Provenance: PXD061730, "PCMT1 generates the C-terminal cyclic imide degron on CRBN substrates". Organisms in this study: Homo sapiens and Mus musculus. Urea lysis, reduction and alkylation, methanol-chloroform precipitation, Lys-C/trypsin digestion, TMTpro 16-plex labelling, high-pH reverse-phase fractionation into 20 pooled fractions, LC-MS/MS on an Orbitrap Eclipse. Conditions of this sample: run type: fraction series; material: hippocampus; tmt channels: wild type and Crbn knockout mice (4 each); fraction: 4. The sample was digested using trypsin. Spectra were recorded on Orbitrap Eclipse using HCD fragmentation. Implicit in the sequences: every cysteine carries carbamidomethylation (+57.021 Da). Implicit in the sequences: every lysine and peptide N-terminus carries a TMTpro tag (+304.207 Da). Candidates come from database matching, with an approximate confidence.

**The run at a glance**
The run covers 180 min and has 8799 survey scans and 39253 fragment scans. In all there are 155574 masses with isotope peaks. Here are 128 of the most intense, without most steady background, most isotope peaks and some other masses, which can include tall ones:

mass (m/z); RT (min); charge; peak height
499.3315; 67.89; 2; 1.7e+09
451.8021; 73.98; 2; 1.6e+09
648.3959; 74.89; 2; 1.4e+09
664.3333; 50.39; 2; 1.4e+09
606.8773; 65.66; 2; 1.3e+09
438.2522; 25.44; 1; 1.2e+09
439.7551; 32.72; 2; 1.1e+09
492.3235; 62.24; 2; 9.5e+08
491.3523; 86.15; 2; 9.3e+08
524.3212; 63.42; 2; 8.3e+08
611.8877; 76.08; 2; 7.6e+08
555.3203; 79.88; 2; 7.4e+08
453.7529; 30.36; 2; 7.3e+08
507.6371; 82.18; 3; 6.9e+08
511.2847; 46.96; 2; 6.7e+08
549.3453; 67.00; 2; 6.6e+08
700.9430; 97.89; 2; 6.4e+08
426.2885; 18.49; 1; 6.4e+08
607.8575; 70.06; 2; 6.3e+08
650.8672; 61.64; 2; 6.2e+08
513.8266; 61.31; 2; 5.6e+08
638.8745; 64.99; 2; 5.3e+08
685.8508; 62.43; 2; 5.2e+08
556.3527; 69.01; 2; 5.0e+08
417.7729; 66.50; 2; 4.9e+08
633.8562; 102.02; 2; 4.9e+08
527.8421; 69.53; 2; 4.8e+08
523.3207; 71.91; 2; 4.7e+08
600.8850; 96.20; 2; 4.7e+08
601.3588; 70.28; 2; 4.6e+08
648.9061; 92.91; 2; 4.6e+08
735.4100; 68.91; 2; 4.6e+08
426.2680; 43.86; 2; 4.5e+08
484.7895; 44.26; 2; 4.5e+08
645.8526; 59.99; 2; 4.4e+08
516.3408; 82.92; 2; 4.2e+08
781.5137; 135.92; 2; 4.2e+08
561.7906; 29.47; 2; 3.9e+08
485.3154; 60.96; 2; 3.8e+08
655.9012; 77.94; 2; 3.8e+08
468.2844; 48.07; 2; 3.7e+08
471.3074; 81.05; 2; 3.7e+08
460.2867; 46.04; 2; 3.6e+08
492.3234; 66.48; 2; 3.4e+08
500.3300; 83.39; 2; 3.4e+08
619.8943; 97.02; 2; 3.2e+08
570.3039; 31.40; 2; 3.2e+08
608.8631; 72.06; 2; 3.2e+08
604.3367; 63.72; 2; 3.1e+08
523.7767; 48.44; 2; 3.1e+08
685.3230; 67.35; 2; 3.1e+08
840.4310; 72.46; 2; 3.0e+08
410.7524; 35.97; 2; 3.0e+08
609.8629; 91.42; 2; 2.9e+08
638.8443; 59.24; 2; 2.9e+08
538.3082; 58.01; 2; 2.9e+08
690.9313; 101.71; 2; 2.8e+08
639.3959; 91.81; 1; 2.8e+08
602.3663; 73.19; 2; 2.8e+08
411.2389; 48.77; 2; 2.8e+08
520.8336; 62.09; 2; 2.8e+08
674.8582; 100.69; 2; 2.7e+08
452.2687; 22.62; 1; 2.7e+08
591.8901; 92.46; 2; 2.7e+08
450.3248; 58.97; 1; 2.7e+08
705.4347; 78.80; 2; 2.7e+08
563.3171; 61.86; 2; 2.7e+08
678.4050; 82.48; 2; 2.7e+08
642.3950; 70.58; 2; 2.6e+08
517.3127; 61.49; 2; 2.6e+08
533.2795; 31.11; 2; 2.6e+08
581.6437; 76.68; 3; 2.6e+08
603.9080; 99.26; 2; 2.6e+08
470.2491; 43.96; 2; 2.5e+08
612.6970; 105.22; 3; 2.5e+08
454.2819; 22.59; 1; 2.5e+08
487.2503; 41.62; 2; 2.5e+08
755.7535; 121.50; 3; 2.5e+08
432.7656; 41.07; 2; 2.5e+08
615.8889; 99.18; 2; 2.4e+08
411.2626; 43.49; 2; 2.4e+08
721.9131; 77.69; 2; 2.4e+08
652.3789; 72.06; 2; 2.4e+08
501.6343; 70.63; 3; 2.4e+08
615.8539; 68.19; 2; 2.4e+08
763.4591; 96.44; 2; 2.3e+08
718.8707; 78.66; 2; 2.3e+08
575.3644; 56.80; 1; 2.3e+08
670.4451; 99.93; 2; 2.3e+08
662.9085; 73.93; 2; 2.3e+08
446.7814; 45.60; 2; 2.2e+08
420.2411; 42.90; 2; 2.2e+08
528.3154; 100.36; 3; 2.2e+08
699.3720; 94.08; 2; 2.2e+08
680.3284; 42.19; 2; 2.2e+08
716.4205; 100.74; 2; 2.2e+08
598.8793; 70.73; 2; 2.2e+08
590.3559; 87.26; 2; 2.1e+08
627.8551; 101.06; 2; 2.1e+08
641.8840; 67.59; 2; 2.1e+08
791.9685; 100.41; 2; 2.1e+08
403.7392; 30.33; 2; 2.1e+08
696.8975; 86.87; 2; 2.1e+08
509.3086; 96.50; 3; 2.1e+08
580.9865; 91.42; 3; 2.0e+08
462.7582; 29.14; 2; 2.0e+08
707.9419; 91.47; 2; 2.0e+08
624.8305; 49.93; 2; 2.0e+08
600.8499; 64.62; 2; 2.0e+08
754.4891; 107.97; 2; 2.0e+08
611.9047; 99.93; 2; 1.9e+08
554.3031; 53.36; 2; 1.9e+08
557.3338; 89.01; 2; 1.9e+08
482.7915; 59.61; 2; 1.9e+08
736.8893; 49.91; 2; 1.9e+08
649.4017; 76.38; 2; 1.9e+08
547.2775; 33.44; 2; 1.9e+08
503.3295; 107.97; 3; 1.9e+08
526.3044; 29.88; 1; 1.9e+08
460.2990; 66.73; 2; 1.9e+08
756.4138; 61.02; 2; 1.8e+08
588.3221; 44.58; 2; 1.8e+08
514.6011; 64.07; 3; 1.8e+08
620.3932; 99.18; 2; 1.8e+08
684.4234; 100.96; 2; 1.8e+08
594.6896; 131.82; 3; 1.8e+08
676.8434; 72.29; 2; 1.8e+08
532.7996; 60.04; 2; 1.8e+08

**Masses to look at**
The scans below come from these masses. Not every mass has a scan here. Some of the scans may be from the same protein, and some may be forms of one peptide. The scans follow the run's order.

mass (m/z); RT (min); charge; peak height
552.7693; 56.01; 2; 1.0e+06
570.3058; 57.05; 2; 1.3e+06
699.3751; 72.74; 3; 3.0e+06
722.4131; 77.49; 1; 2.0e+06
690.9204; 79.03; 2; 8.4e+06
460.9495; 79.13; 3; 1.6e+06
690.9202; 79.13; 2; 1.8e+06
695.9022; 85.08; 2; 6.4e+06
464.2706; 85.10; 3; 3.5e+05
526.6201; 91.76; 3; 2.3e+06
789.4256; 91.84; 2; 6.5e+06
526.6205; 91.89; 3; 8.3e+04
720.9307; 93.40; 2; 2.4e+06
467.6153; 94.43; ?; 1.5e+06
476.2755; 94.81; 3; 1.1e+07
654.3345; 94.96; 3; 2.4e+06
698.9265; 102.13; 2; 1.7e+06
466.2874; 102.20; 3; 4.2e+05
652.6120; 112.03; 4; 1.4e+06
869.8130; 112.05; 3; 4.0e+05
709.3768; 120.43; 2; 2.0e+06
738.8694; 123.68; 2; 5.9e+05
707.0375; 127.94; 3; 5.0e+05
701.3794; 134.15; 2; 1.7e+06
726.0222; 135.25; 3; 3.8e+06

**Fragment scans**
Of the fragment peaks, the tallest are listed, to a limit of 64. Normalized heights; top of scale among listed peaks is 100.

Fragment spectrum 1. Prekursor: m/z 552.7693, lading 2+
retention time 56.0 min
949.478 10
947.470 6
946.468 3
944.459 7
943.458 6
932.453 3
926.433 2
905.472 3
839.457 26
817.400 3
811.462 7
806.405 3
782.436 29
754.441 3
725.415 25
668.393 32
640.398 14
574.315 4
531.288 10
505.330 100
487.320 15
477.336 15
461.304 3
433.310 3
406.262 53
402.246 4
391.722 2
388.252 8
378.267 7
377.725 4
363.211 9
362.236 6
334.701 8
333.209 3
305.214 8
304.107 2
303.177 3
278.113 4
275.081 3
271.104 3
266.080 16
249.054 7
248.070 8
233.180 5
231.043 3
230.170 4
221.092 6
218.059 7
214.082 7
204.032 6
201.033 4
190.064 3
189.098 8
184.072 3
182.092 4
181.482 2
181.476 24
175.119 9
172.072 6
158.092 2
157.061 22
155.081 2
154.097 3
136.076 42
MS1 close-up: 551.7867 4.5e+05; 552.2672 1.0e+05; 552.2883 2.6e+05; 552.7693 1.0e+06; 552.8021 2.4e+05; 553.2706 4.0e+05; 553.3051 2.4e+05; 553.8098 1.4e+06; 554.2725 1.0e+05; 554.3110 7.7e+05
Identified fragments:
- 266.080: y2
- 406.262: b1
- 505.330: b2
- 668.393: b3
- 725.415: b4
- 782.436: b5
- 839.457: b6
- 248.070: y2-18
- 487.320: b2-18
- 378.267: a1
- 477.336: a2
- 640.398: a3
- 754.441: a5
- 811.462: a6
- 172.072: internal GGG
- 190.064: internal GC-28
- 218.059: internal GC
- 221.092: internal YG
- 275.081: internal GGC
- 278.113: internal YGG
- 136.076: Imm-Y
- 305.214: cleaved tag
Suggested sequence: TVYGGGCS (confident, 99%)

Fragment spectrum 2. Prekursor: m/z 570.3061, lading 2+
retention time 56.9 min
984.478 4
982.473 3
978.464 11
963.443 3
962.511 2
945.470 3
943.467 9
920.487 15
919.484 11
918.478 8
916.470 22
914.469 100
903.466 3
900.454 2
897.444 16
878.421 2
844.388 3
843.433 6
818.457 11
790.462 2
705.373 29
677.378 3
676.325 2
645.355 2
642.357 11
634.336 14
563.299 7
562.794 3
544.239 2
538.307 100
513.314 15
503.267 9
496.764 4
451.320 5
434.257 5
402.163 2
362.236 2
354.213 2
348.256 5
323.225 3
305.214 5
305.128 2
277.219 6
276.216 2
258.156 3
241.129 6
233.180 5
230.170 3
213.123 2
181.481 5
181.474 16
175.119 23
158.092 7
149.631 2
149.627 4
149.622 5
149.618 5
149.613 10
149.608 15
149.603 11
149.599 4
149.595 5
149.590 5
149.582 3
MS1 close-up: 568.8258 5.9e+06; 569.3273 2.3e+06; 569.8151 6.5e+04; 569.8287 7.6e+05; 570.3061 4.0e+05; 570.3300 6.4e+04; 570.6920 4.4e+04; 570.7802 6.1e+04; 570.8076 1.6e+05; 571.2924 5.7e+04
Identified fragments:
- 175.119: y1
- 434.257: b1
- 563.299: b2
- 634.336: b3
- 705.373: b4
- 818.457: b5
- 158.092: y1-17
- 258.156: y2-64
- 305.128: y2-17
- 513.314: y5-64
- 642.357: y6-64
- 677.378: a4
- 790.462: a5
- 538.307: p-64^2+
- 305.214: cleaved tag
Suggested sequence: EEAALM(ox)R (confident, 98%)

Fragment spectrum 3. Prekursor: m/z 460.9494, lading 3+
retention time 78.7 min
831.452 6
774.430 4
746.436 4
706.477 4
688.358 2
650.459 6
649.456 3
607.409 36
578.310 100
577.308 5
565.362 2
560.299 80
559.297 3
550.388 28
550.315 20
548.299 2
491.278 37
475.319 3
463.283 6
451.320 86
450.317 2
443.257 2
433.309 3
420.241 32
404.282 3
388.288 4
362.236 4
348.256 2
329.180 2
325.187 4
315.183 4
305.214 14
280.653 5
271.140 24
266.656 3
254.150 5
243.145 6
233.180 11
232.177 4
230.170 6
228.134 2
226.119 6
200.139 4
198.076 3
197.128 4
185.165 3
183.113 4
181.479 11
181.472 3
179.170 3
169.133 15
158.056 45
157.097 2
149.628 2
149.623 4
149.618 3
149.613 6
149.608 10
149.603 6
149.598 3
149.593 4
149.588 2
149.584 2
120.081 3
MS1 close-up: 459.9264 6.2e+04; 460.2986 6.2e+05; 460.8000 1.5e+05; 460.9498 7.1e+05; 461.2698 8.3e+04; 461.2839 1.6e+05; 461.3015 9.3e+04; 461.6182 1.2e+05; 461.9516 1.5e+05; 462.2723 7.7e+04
Identified fragments:
- 451.320: y1
- 550.388: y2
- 607.409: y3
- 706.477: y4
- 420.241: b1
- 491.278: b2
- 578.310: b3
- 774.430: b5
- 831.452: b6
- 433.309: y1-18
- 560.299: b3-18
- 463.283: a2
- 550.315: a3
- 746.436: a5
- 157.097: internal VG
- 169.133: internal PV-28
- 197.128: internal PV
- 254.150: internal PVG
- 305.214: cleaved tag
Suggested sequence: DASPVGVK (confident, 99%)

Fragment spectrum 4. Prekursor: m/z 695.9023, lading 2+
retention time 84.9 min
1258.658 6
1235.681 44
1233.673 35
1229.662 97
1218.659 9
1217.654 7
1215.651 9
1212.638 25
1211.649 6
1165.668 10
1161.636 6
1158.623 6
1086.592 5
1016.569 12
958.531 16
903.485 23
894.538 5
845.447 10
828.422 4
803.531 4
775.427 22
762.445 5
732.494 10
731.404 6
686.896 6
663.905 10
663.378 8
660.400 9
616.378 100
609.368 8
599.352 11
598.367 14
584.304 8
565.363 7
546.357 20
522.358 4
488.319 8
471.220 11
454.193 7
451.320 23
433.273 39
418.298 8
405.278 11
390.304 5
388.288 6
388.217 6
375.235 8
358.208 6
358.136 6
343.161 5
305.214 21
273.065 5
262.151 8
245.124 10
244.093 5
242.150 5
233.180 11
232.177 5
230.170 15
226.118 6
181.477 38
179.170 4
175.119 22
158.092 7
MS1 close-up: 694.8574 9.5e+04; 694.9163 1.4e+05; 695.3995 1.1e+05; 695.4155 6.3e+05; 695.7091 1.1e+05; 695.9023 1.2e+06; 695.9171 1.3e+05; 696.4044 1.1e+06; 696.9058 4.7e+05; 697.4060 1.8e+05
Identified fragments:
- 175.119: y1
- 262.151: y2
- 375.235: y3
- 488.319: y4
- 616.378: y5
- 731.404: y6
- 845.447: y7
- 958.531: y8
- 433.273: b1
- 546.357: b2
- 660.400: b3
- 775.427: b4
- 903.485: b5
- 1016.569: b6
- 158.092: y1-17
- 245.124: y2-17
- 358.208: y3-17
- 598.367: y5-18
- 599.352: y5-17
- 828.422: y7-17
- 405.278: a1
- 686.896: p-18^2+
- 242.150: internal QL
- 244.093: internal DQ
- 343.161: internal LND
- 358.136: internal NDQ
- 471.220: internal LNDQ
- 305.214: cleaved tag
Suggested sequence: QLNDQLISR (confident, 99%)

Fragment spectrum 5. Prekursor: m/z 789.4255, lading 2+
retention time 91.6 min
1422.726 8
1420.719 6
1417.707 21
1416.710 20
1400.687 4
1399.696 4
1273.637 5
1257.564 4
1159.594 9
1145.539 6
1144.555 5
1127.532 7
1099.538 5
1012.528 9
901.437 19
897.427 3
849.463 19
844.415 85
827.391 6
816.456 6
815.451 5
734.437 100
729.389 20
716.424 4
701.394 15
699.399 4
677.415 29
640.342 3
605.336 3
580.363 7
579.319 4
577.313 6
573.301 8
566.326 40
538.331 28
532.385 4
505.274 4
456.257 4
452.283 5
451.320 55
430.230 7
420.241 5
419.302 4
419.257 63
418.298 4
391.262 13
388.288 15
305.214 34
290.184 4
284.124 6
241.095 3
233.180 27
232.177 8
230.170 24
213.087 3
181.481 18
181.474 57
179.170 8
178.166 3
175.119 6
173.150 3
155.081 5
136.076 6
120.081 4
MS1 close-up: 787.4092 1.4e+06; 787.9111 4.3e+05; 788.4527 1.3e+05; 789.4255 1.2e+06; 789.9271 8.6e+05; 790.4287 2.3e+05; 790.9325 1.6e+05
Identified fragments:
- 451.320: y1
- 580.363: y2
- 677.415: y3
- 734.437: y4
- 849.463: y5
- 1012.528: y6
- 1159.594: y7
- 419.257: b1
- 566.326: b2
- 729.389: b3
- 844.415: b4
- 901.437: b5
- 1127.532: b7
- 716.424: y4-18
- 827.391: b4-17
- 391.262: a1
- 538.331: a2
- 701.394: a3
- 1099.538: a7
- 155.081: internal GP
- 284.124: internal GPE
- 120.081: Imm-F
- 136.076: Imm-Y
- 305.214: cleaved tag
Suggested sequence: NFYDGPEK (confident, 99%)

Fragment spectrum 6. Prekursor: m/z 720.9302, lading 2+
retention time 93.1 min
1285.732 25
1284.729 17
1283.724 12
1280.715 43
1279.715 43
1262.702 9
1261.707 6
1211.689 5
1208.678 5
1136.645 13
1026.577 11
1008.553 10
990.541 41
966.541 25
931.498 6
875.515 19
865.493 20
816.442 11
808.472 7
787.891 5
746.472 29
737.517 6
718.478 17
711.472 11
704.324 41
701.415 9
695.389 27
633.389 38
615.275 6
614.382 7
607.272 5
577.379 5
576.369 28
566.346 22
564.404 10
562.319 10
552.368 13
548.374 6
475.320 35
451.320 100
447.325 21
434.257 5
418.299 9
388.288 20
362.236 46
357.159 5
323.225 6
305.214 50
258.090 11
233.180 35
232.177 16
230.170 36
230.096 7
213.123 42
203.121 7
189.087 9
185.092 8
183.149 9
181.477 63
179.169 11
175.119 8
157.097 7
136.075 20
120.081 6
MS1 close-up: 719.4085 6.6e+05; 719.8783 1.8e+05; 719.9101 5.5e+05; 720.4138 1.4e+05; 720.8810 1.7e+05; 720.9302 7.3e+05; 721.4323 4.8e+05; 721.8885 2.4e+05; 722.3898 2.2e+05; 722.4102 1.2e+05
Identified fragments:
- 451.320: y1
- 566.346: y2
- 695.389: y3
- 808.472: y4
- 865.493: y5
- 966.541: y6
- 362.236: b1
- 475.320: b2
- 576.369: b3
- 633.389: b4
- 746.472: b5
- 875.515: b6
- 990.541: b7
- 447.325: a2
- 548.374: a3
- 718.478: a5
- 305.214: cleaved tag
Suggested sequence: GITGIEDK (confident, 99%)

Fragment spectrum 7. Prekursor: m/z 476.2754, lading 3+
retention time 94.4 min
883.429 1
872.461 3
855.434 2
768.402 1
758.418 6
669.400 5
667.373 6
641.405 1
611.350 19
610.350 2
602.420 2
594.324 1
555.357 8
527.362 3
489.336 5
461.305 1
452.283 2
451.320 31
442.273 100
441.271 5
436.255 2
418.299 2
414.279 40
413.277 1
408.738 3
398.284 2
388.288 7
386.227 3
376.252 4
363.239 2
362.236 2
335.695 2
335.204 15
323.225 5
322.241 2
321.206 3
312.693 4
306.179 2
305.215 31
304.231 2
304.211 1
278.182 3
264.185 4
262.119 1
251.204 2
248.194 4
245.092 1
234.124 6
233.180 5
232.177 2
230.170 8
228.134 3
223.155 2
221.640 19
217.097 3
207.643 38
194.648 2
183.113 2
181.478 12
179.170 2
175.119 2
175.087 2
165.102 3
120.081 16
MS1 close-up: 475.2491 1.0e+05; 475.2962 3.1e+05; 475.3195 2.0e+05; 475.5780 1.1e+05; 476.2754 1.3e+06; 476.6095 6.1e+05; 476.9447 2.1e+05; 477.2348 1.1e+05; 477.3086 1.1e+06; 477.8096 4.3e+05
Identified fragments:
- 451.320: y1
- 611.350: y2
- 306.179: y2^2+
- 758.418: y3
- 362.236: b1
- 669.400: b4
- 335.204: b4^2+
- 408.738: b5^2+
- 594.324: y2-17
- 641.405: a4
- 120.081: Imm-F
- 305.215: cleaved tag
Suggested sequence: GIGHFCK (leaning, 80%); else another sequence or form (doubtful, 20%)

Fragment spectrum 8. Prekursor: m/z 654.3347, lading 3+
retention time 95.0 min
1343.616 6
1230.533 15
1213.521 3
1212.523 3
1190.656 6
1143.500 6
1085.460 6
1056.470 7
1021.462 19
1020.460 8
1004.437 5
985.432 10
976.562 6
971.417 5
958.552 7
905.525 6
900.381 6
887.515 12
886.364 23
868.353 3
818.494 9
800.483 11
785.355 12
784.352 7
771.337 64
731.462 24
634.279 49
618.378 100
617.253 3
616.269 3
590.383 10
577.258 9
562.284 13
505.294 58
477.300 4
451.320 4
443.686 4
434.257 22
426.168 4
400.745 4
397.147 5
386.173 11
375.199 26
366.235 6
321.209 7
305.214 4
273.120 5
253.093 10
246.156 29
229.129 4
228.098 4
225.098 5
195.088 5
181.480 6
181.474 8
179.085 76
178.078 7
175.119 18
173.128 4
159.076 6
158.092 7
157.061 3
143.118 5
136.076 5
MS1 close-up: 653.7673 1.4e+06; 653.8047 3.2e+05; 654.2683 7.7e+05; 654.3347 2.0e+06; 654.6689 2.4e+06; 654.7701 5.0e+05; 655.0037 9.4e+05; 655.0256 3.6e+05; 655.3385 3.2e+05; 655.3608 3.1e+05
Identified fragments:
- 175.119: y1
- 246.156: y2
- 375.199: y3
- 577.258: y5
- 634.279: y6
- 771.337: y7
- 386.173: y7^2+
- 886.364: y8
- 443.686: y8^2+
- 985.432: y9
- 1056.470: y10
- 1143.500: y11
- 1230.533: y12
- 1343.616: y13
- 434.257: b1
- 505.294: b2
- 618.378: b3
- 731.462: b4
- 818.494: b5
- 905.525: b6
- 976.562: b7
- 1190.656: b9
- 158.092: y1-17
- 229.129: y2-17
- 616.269: y6-18
- 617.253: y6-17
- 868.353: y8-18
- 1212.523: y12-18
- 800.483: b5-18
- 887.515: b6-18
- 958.552: b7-18
- 477.300: a2
- 590.383: a3
- 159.076: internal SA
- 195.088: internal HG
- 225.098: internal DH-28
- 253.093: internal DH
- 397.147: internal DHGS
- 305.214: cleaved tag
- 1213.521: y12-18 13C
Suggested sequence: EALLSSAVDHGSDEAR (confident, 99%)

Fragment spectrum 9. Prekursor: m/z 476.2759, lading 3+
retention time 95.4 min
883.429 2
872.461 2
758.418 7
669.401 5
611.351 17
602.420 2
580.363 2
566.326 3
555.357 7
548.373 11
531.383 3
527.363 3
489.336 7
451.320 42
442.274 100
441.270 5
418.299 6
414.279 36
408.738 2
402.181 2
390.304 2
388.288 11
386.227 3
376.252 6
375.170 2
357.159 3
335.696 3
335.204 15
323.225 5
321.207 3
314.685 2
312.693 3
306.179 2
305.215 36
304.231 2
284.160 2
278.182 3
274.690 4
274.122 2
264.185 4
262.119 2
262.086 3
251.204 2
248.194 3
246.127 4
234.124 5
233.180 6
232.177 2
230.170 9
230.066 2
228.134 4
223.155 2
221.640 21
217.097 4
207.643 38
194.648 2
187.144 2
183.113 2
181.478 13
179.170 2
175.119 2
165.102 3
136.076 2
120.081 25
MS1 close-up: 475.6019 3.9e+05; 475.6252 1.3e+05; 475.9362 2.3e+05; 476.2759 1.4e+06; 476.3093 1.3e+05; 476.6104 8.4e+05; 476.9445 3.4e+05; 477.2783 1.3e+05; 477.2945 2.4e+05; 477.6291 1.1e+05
Identified fragments:
- 451.320: y1
- 611.351: y2
- 306.179: y2^2+
- 758.418: y3
- 669.401: b4
- 335.204: b4^2+
- 408.738: b5^2+
- 120.081: Imm-F
- 305.215: cleaved tag
Suggested sequence: GIGHFCK (leaning, 75%); else another sequence or form (doubtful, 25%)

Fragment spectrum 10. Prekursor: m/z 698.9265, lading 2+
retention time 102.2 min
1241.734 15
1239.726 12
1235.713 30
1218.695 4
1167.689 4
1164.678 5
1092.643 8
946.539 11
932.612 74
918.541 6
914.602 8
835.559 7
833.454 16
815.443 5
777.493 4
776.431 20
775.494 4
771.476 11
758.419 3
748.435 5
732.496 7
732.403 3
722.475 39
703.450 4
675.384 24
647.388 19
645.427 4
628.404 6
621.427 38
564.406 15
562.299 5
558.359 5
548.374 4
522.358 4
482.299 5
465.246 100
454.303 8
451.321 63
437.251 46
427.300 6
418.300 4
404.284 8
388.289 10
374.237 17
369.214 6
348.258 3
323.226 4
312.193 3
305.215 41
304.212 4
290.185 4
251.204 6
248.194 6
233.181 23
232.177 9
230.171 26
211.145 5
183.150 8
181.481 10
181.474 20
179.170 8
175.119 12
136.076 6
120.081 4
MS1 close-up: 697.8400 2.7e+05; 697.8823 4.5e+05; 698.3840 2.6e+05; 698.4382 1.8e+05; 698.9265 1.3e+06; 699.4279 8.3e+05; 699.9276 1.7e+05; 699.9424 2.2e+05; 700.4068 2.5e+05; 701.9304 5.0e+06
Identified fragments:
- 451.321: y1
- 564.406: y2
- 621.427: y3
- 722.475: y4
- 835.559: y5
- 932.612: y6
- 465.246: b1
- 562.299: b2
- 675.384: b3
- 776.431: b4
- 833.454: b5
- 946.539: b6
- 914.602: y6-18
- 758.419: b4-18
- 815.443: b5-18
- 437.251: a1
- 647.388: a3
- 748.435: a4
- 918.541: a6
- 183.150: internal PL-28
- 211.145: internal PL
- 312.193: internal PLT
- 369.214: internal PLTG
- 482.299: internal PLTGL
- 305.215: cleaved tag
Suggested sequence: CPLTGLK (confident, 99%)

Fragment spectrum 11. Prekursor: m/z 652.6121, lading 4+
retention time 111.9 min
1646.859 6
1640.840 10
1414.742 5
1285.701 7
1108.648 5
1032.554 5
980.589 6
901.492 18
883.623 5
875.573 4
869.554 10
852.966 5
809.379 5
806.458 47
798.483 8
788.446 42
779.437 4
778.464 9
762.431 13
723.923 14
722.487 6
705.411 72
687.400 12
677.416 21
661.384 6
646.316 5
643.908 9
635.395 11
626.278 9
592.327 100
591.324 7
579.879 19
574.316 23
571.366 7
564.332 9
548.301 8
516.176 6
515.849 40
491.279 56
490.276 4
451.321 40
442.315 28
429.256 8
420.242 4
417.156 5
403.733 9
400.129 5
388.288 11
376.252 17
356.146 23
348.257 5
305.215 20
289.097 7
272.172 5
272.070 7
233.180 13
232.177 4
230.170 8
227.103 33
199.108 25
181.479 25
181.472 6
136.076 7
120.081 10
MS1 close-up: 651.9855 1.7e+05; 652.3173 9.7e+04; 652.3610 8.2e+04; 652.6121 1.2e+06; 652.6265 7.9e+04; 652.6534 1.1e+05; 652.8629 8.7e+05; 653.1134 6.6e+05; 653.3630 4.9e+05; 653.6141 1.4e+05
Identified fragments:
- 451.321: y1
- 883.623: y2
- 442.315: y2^2+
- 515.849: y3^2+
- 579.879: y4^2+
- 643.908: y5^2+
- 723.923: y6^2+
- 788.446: y7^2+
- 852.966: y8^2+
- 901.492: y9^2+
- 376.252: b1
- 491.279: b2
- 592.327: b3
- 705.411: b4
- 806.458: b5
- 1032.554: b7
- 571.366: y4-17^2+
- 635.395: y5-17^2+
- 779.437: y7-18^2+
- 574.316: b3-18
- 687.400: b4-18
- 348.257: a1
- 564.332: a3
- 677.416: a4
- 778.464: a5
- 199.108: internal TP
- 227.103: internal PE
- 289.097: internal CQ
- 356.146: internal PEE
- 417.156: internal CQQ
- 516.176: internal PEEC
- 120.081: Imm-F
- 305.215: cleaved tag
Suggested sequence: ADTLTPEECQQFKK (confident, 99%)

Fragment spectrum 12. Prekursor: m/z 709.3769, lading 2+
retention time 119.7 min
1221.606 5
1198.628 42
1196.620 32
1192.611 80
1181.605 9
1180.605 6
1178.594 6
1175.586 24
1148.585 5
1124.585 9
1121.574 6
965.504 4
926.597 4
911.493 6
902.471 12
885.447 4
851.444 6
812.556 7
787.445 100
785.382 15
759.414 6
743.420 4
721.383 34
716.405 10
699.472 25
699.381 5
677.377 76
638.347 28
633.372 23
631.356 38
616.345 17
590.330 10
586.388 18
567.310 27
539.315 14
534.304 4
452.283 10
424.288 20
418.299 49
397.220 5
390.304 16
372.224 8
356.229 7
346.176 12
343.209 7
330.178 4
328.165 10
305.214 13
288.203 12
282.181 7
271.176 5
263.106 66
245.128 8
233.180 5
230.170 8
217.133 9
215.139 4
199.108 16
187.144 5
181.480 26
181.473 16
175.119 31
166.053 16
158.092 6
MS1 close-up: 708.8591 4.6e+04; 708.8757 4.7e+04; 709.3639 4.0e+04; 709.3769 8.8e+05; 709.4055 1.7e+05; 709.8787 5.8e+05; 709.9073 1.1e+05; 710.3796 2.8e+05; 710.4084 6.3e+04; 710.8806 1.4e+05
Identified fragments:
- 175.119: y1
- 288.203: y2
- 633.372: y5
- 851.444: y7
- 452.283: b1
- 567.310: b2
- 638.347: b3
- 785.382: b4
- 158.092: y1-17
- 271.176: y2-17
- 372.224: y3-17
- 616.345: y5-17
- 716.405: y6-64
- 787.445: y7-64
- 902.471: y8-64
- 721.383: b4-64
- 965.504: b6-64
- 424.288: a1
- 539.315: a2
- 677.377: p-64^2+
- 305.214: cleaved tag
Suggested sequence: FDAM(ox)PFTLR (confident, 99%)

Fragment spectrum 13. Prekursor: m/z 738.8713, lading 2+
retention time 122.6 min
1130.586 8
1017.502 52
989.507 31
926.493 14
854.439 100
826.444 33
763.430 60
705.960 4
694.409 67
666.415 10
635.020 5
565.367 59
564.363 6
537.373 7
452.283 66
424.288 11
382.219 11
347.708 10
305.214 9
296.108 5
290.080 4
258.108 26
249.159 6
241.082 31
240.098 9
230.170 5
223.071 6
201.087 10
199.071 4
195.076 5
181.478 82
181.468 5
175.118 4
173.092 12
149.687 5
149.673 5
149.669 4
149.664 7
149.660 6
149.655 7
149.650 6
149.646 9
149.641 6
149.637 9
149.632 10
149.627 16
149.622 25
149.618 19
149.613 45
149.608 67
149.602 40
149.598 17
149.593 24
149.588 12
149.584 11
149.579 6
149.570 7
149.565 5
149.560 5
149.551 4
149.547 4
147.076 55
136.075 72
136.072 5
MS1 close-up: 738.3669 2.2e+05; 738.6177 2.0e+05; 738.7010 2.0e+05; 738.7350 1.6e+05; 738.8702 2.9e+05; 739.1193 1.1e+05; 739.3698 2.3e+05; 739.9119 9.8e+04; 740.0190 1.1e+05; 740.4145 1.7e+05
Identified fragments:
- 147.076: y1
- 452.283: b1
- 565.367: b2
- 694.409: b3
- 854.439: b4
- 1017.502: b5
- 1130.586: b6
- 258.108: y2-18
- 424.288: a1
- 537.373: a2
- 666.415: a3
- 826.444: a4
- 989.507: a5
- 173.092: internal AE-28
- 201.087: internal AE
- 290.080: internal EC
- 136.075: Imm-Y
- 305.214: cleaved tag
Suggested sequence: FIECYIAEQ (confident, 99%)

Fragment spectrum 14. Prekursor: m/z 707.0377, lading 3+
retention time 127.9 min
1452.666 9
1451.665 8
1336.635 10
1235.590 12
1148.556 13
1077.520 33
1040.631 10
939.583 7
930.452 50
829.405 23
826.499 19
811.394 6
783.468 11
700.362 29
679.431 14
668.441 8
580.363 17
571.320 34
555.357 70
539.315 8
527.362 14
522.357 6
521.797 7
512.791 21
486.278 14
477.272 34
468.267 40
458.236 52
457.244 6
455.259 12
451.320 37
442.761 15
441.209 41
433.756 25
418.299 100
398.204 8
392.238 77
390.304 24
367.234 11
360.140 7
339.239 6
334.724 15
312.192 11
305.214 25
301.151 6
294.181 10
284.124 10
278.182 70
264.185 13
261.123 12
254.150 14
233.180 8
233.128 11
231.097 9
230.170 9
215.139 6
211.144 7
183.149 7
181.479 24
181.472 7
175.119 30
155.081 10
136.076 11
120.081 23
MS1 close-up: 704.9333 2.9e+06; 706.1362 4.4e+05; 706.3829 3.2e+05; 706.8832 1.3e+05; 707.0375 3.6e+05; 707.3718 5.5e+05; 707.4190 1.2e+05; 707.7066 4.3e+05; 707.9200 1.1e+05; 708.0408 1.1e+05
Identified fragments:
- 175.119: y1
- 458.236: y4
- 571.320: y5
- 700.362: y6
- 829.405: y7
- 930.452: y8
- 1077.520: y9
- 1148.556: y10
- 1235.590: y11
- 1336.635: y12
- 1451.665: y13
- 418.299: b1
- 555.357: b2
- 278.182: b2^2+
- 668.441: b3
- 334.724: b3^2+
- 783.468: b4
- 392.238: b4^2+
- 442.761: b5^2+
- 486.278: b6^2+
- 521.797: b7^2+
- 441.209: y4-17
- 811.394: y7-18
- 433.756: b5-18^2+
- 477.272: b6-18^2+
- 512.791: b7-18^2+
- 390.304: a1
- 527.362: a2
- 155.081: internal PG
- 183.149: internal LP-28
- 211.144: internal LP
- 231.097: internal TE
- 284.124: internal PGE
- 360.140: internal TEE
- 120.081: Imm-F
- 305.214: cleaved tag
- 1452.666: y13 13C
Suggested sequence: IHLDTSAFTEELPGER (confident, 99%)

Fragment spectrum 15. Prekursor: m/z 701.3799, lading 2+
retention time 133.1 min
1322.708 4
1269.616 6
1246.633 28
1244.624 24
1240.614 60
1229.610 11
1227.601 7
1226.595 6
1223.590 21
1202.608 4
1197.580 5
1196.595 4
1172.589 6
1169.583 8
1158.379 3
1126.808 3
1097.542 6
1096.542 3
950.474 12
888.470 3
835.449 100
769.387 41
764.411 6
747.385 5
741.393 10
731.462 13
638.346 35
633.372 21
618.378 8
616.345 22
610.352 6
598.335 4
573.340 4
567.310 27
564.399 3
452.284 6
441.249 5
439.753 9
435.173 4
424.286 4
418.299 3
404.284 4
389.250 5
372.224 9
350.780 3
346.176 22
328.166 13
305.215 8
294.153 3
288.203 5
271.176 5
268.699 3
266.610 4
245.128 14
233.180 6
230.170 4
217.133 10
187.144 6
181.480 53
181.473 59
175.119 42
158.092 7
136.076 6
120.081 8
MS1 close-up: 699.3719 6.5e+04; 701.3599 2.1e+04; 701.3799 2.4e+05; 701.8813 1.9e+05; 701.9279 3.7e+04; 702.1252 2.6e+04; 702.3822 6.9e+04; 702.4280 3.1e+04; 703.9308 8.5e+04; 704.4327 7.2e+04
Relative to scan 12, the neutral mass is about 15.99 Da lighter. The peaks in common include scan 12's b1, b2, b3, y1, y2 and y5. Moved by the same mass: that scan's b4 to 769.387, y7 to 835.449.
Identified fragments:
- 175.119: y1
- 288.203: y2
- 389.250: y3
- 633.372: y5
- 764.411: y6
- 835.449: y7
- 950.474: y8
- 452.284: b1
- 567.310: b2
- 638.346: b3
- 769.387: b4
- 158.092: y1-17
- 271.176: y2-17
- 372.224: y3-17
- 616.345: y5-17
- 747.385: y6-17
- 1096.542: b7-18
- 424.286: a1
- 610.352: a3
- 741.393: a4
- 217.133: internal PF-28
- 245.128: internal PF
- 328.166: internal PFT-18
- 346.176: internal PFT
- 120.081: Imm-F
- 305.215: cleaved tag
Suggested sequence: FDAMPFTLR (confident, 99%)

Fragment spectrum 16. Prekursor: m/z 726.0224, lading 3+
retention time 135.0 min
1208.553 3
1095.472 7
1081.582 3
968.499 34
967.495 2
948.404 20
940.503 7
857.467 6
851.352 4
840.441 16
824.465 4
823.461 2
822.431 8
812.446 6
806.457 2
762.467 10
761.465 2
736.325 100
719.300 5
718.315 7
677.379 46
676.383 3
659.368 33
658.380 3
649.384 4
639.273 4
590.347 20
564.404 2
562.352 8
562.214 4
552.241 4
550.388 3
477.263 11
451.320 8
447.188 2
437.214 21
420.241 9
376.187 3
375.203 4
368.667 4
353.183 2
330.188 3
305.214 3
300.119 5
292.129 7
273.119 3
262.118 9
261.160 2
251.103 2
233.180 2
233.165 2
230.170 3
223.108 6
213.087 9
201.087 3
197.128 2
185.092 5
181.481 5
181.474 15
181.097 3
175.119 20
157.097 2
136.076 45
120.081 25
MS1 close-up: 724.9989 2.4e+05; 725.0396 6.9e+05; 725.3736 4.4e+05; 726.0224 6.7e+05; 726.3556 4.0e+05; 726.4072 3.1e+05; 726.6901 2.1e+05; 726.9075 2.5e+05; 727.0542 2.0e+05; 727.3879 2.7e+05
Identified fragments:
- 175.119: y1
- 437.214: y3
- 552.241: y4
- 639.273: y5
- 736.325: y6
- 368.667: y6^2+
- 851.352: y7
- 948.404: y8
- 1095.472: y9
- 1208.553: y10
- 420.241: b1
- 477.263: b2
- 590.347: b3
- 677.379: b4
- 840.441: b5
- 968.499: b6
- 1081.582: b7
- 273.119: y2-17
- 718.315: y6-18
- 719.300: y6-17
- 659.368: b4-18
- 822.431: b5-18
- 562.352: a3
- 649.384: a4
- 812.446: a5
- 940.503: a6
- 157.097: internal PS-28
- 185.092: internal PS
- 213.087: internal PD
- 223.108: internal SY-28
- 233.165: internal IF-28
- 251.103: internal SY
- 261.160: internal IF
- 292.129: internal YQ
- 300.119: internal DPS
- 447.188: internal PSDF
- 562.214: internal PSDFD
- 120.081: Imm-F
- 136.076: Imm-Y
- 305.214: cleaved tag
Suggested sequence: DGLSYQIFPDPSDFDR (confident, 99%)

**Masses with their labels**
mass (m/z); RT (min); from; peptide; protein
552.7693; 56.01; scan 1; TVYGGGCS; Cct2
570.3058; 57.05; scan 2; EEAALM(ox)R; Mtcl3
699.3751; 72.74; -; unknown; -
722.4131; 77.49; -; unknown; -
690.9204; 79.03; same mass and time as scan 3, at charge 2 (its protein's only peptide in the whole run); DASPVGVK; Cacng2 (rests on one peptide)
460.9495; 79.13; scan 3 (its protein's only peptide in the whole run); DASPVGVK; Cacng2 (rests on one peptide)
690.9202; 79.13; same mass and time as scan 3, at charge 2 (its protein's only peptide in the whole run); DASPVGVK; Cacng2 (rests on one peptide)
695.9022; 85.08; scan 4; QLNDQLISR; TRAPPC8
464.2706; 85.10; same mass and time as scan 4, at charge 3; QLNDQLISR; TRAPPC8
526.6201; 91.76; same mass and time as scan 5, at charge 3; NFYDGPEK; Ndufb5
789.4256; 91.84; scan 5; NFYDGPEK; Ndufb5
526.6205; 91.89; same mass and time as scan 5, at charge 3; NFYDGPEK; Ndufb5
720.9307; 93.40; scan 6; GITGIEDK; Tkt
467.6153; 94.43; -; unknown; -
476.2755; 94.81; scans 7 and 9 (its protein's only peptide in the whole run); GIGHFCK (uncertain); SDS, if the peptide is right (rests on one peptide)
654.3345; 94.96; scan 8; EALLSSAVDHGSDEAR; Cct2
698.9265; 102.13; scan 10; CPLTGLK; TRAPPC8
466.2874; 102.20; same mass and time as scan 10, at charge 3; CPLTGLK; TRAPPC8
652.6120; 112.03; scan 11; ADTLTPEECQQFKK; Septin7
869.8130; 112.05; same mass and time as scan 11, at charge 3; ADTLTPEECQQFKK; Septin7
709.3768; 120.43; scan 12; FDAM(ox)PFTLR; Pa2g4
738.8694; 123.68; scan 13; FIECYIAEQ; Tkt
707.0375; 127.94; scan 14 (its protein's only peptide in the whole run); IHLDTSAFTEELPGER; R3hcc1 (rests on one peptide)
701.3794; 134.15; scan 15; FDAMPFTLR; Pa2g4
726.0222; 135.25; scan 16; DGLSYQIFPDPSDFDR; Lbh

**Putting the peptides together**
- Scans 1 and 8: 2 peptides of T-complex protein 1 subunit beta (Cct2, P80314). These scans cover residues 139-154 and 406-413 of its 535 residues.
- Scans 4 and 10: 2 peptides of Trafficking protein particle complex subunit 8 (TRAPPC8, Q9Y2L5, Homo sapiens). These scans cover residues 370-378 and 943-949 of its 1435 residues.
- Scans 6 and 13: 2 peptides of Transketolase (Tkt, P40142). These scans cover residues 247-254 and 359-367 of its 623 residues.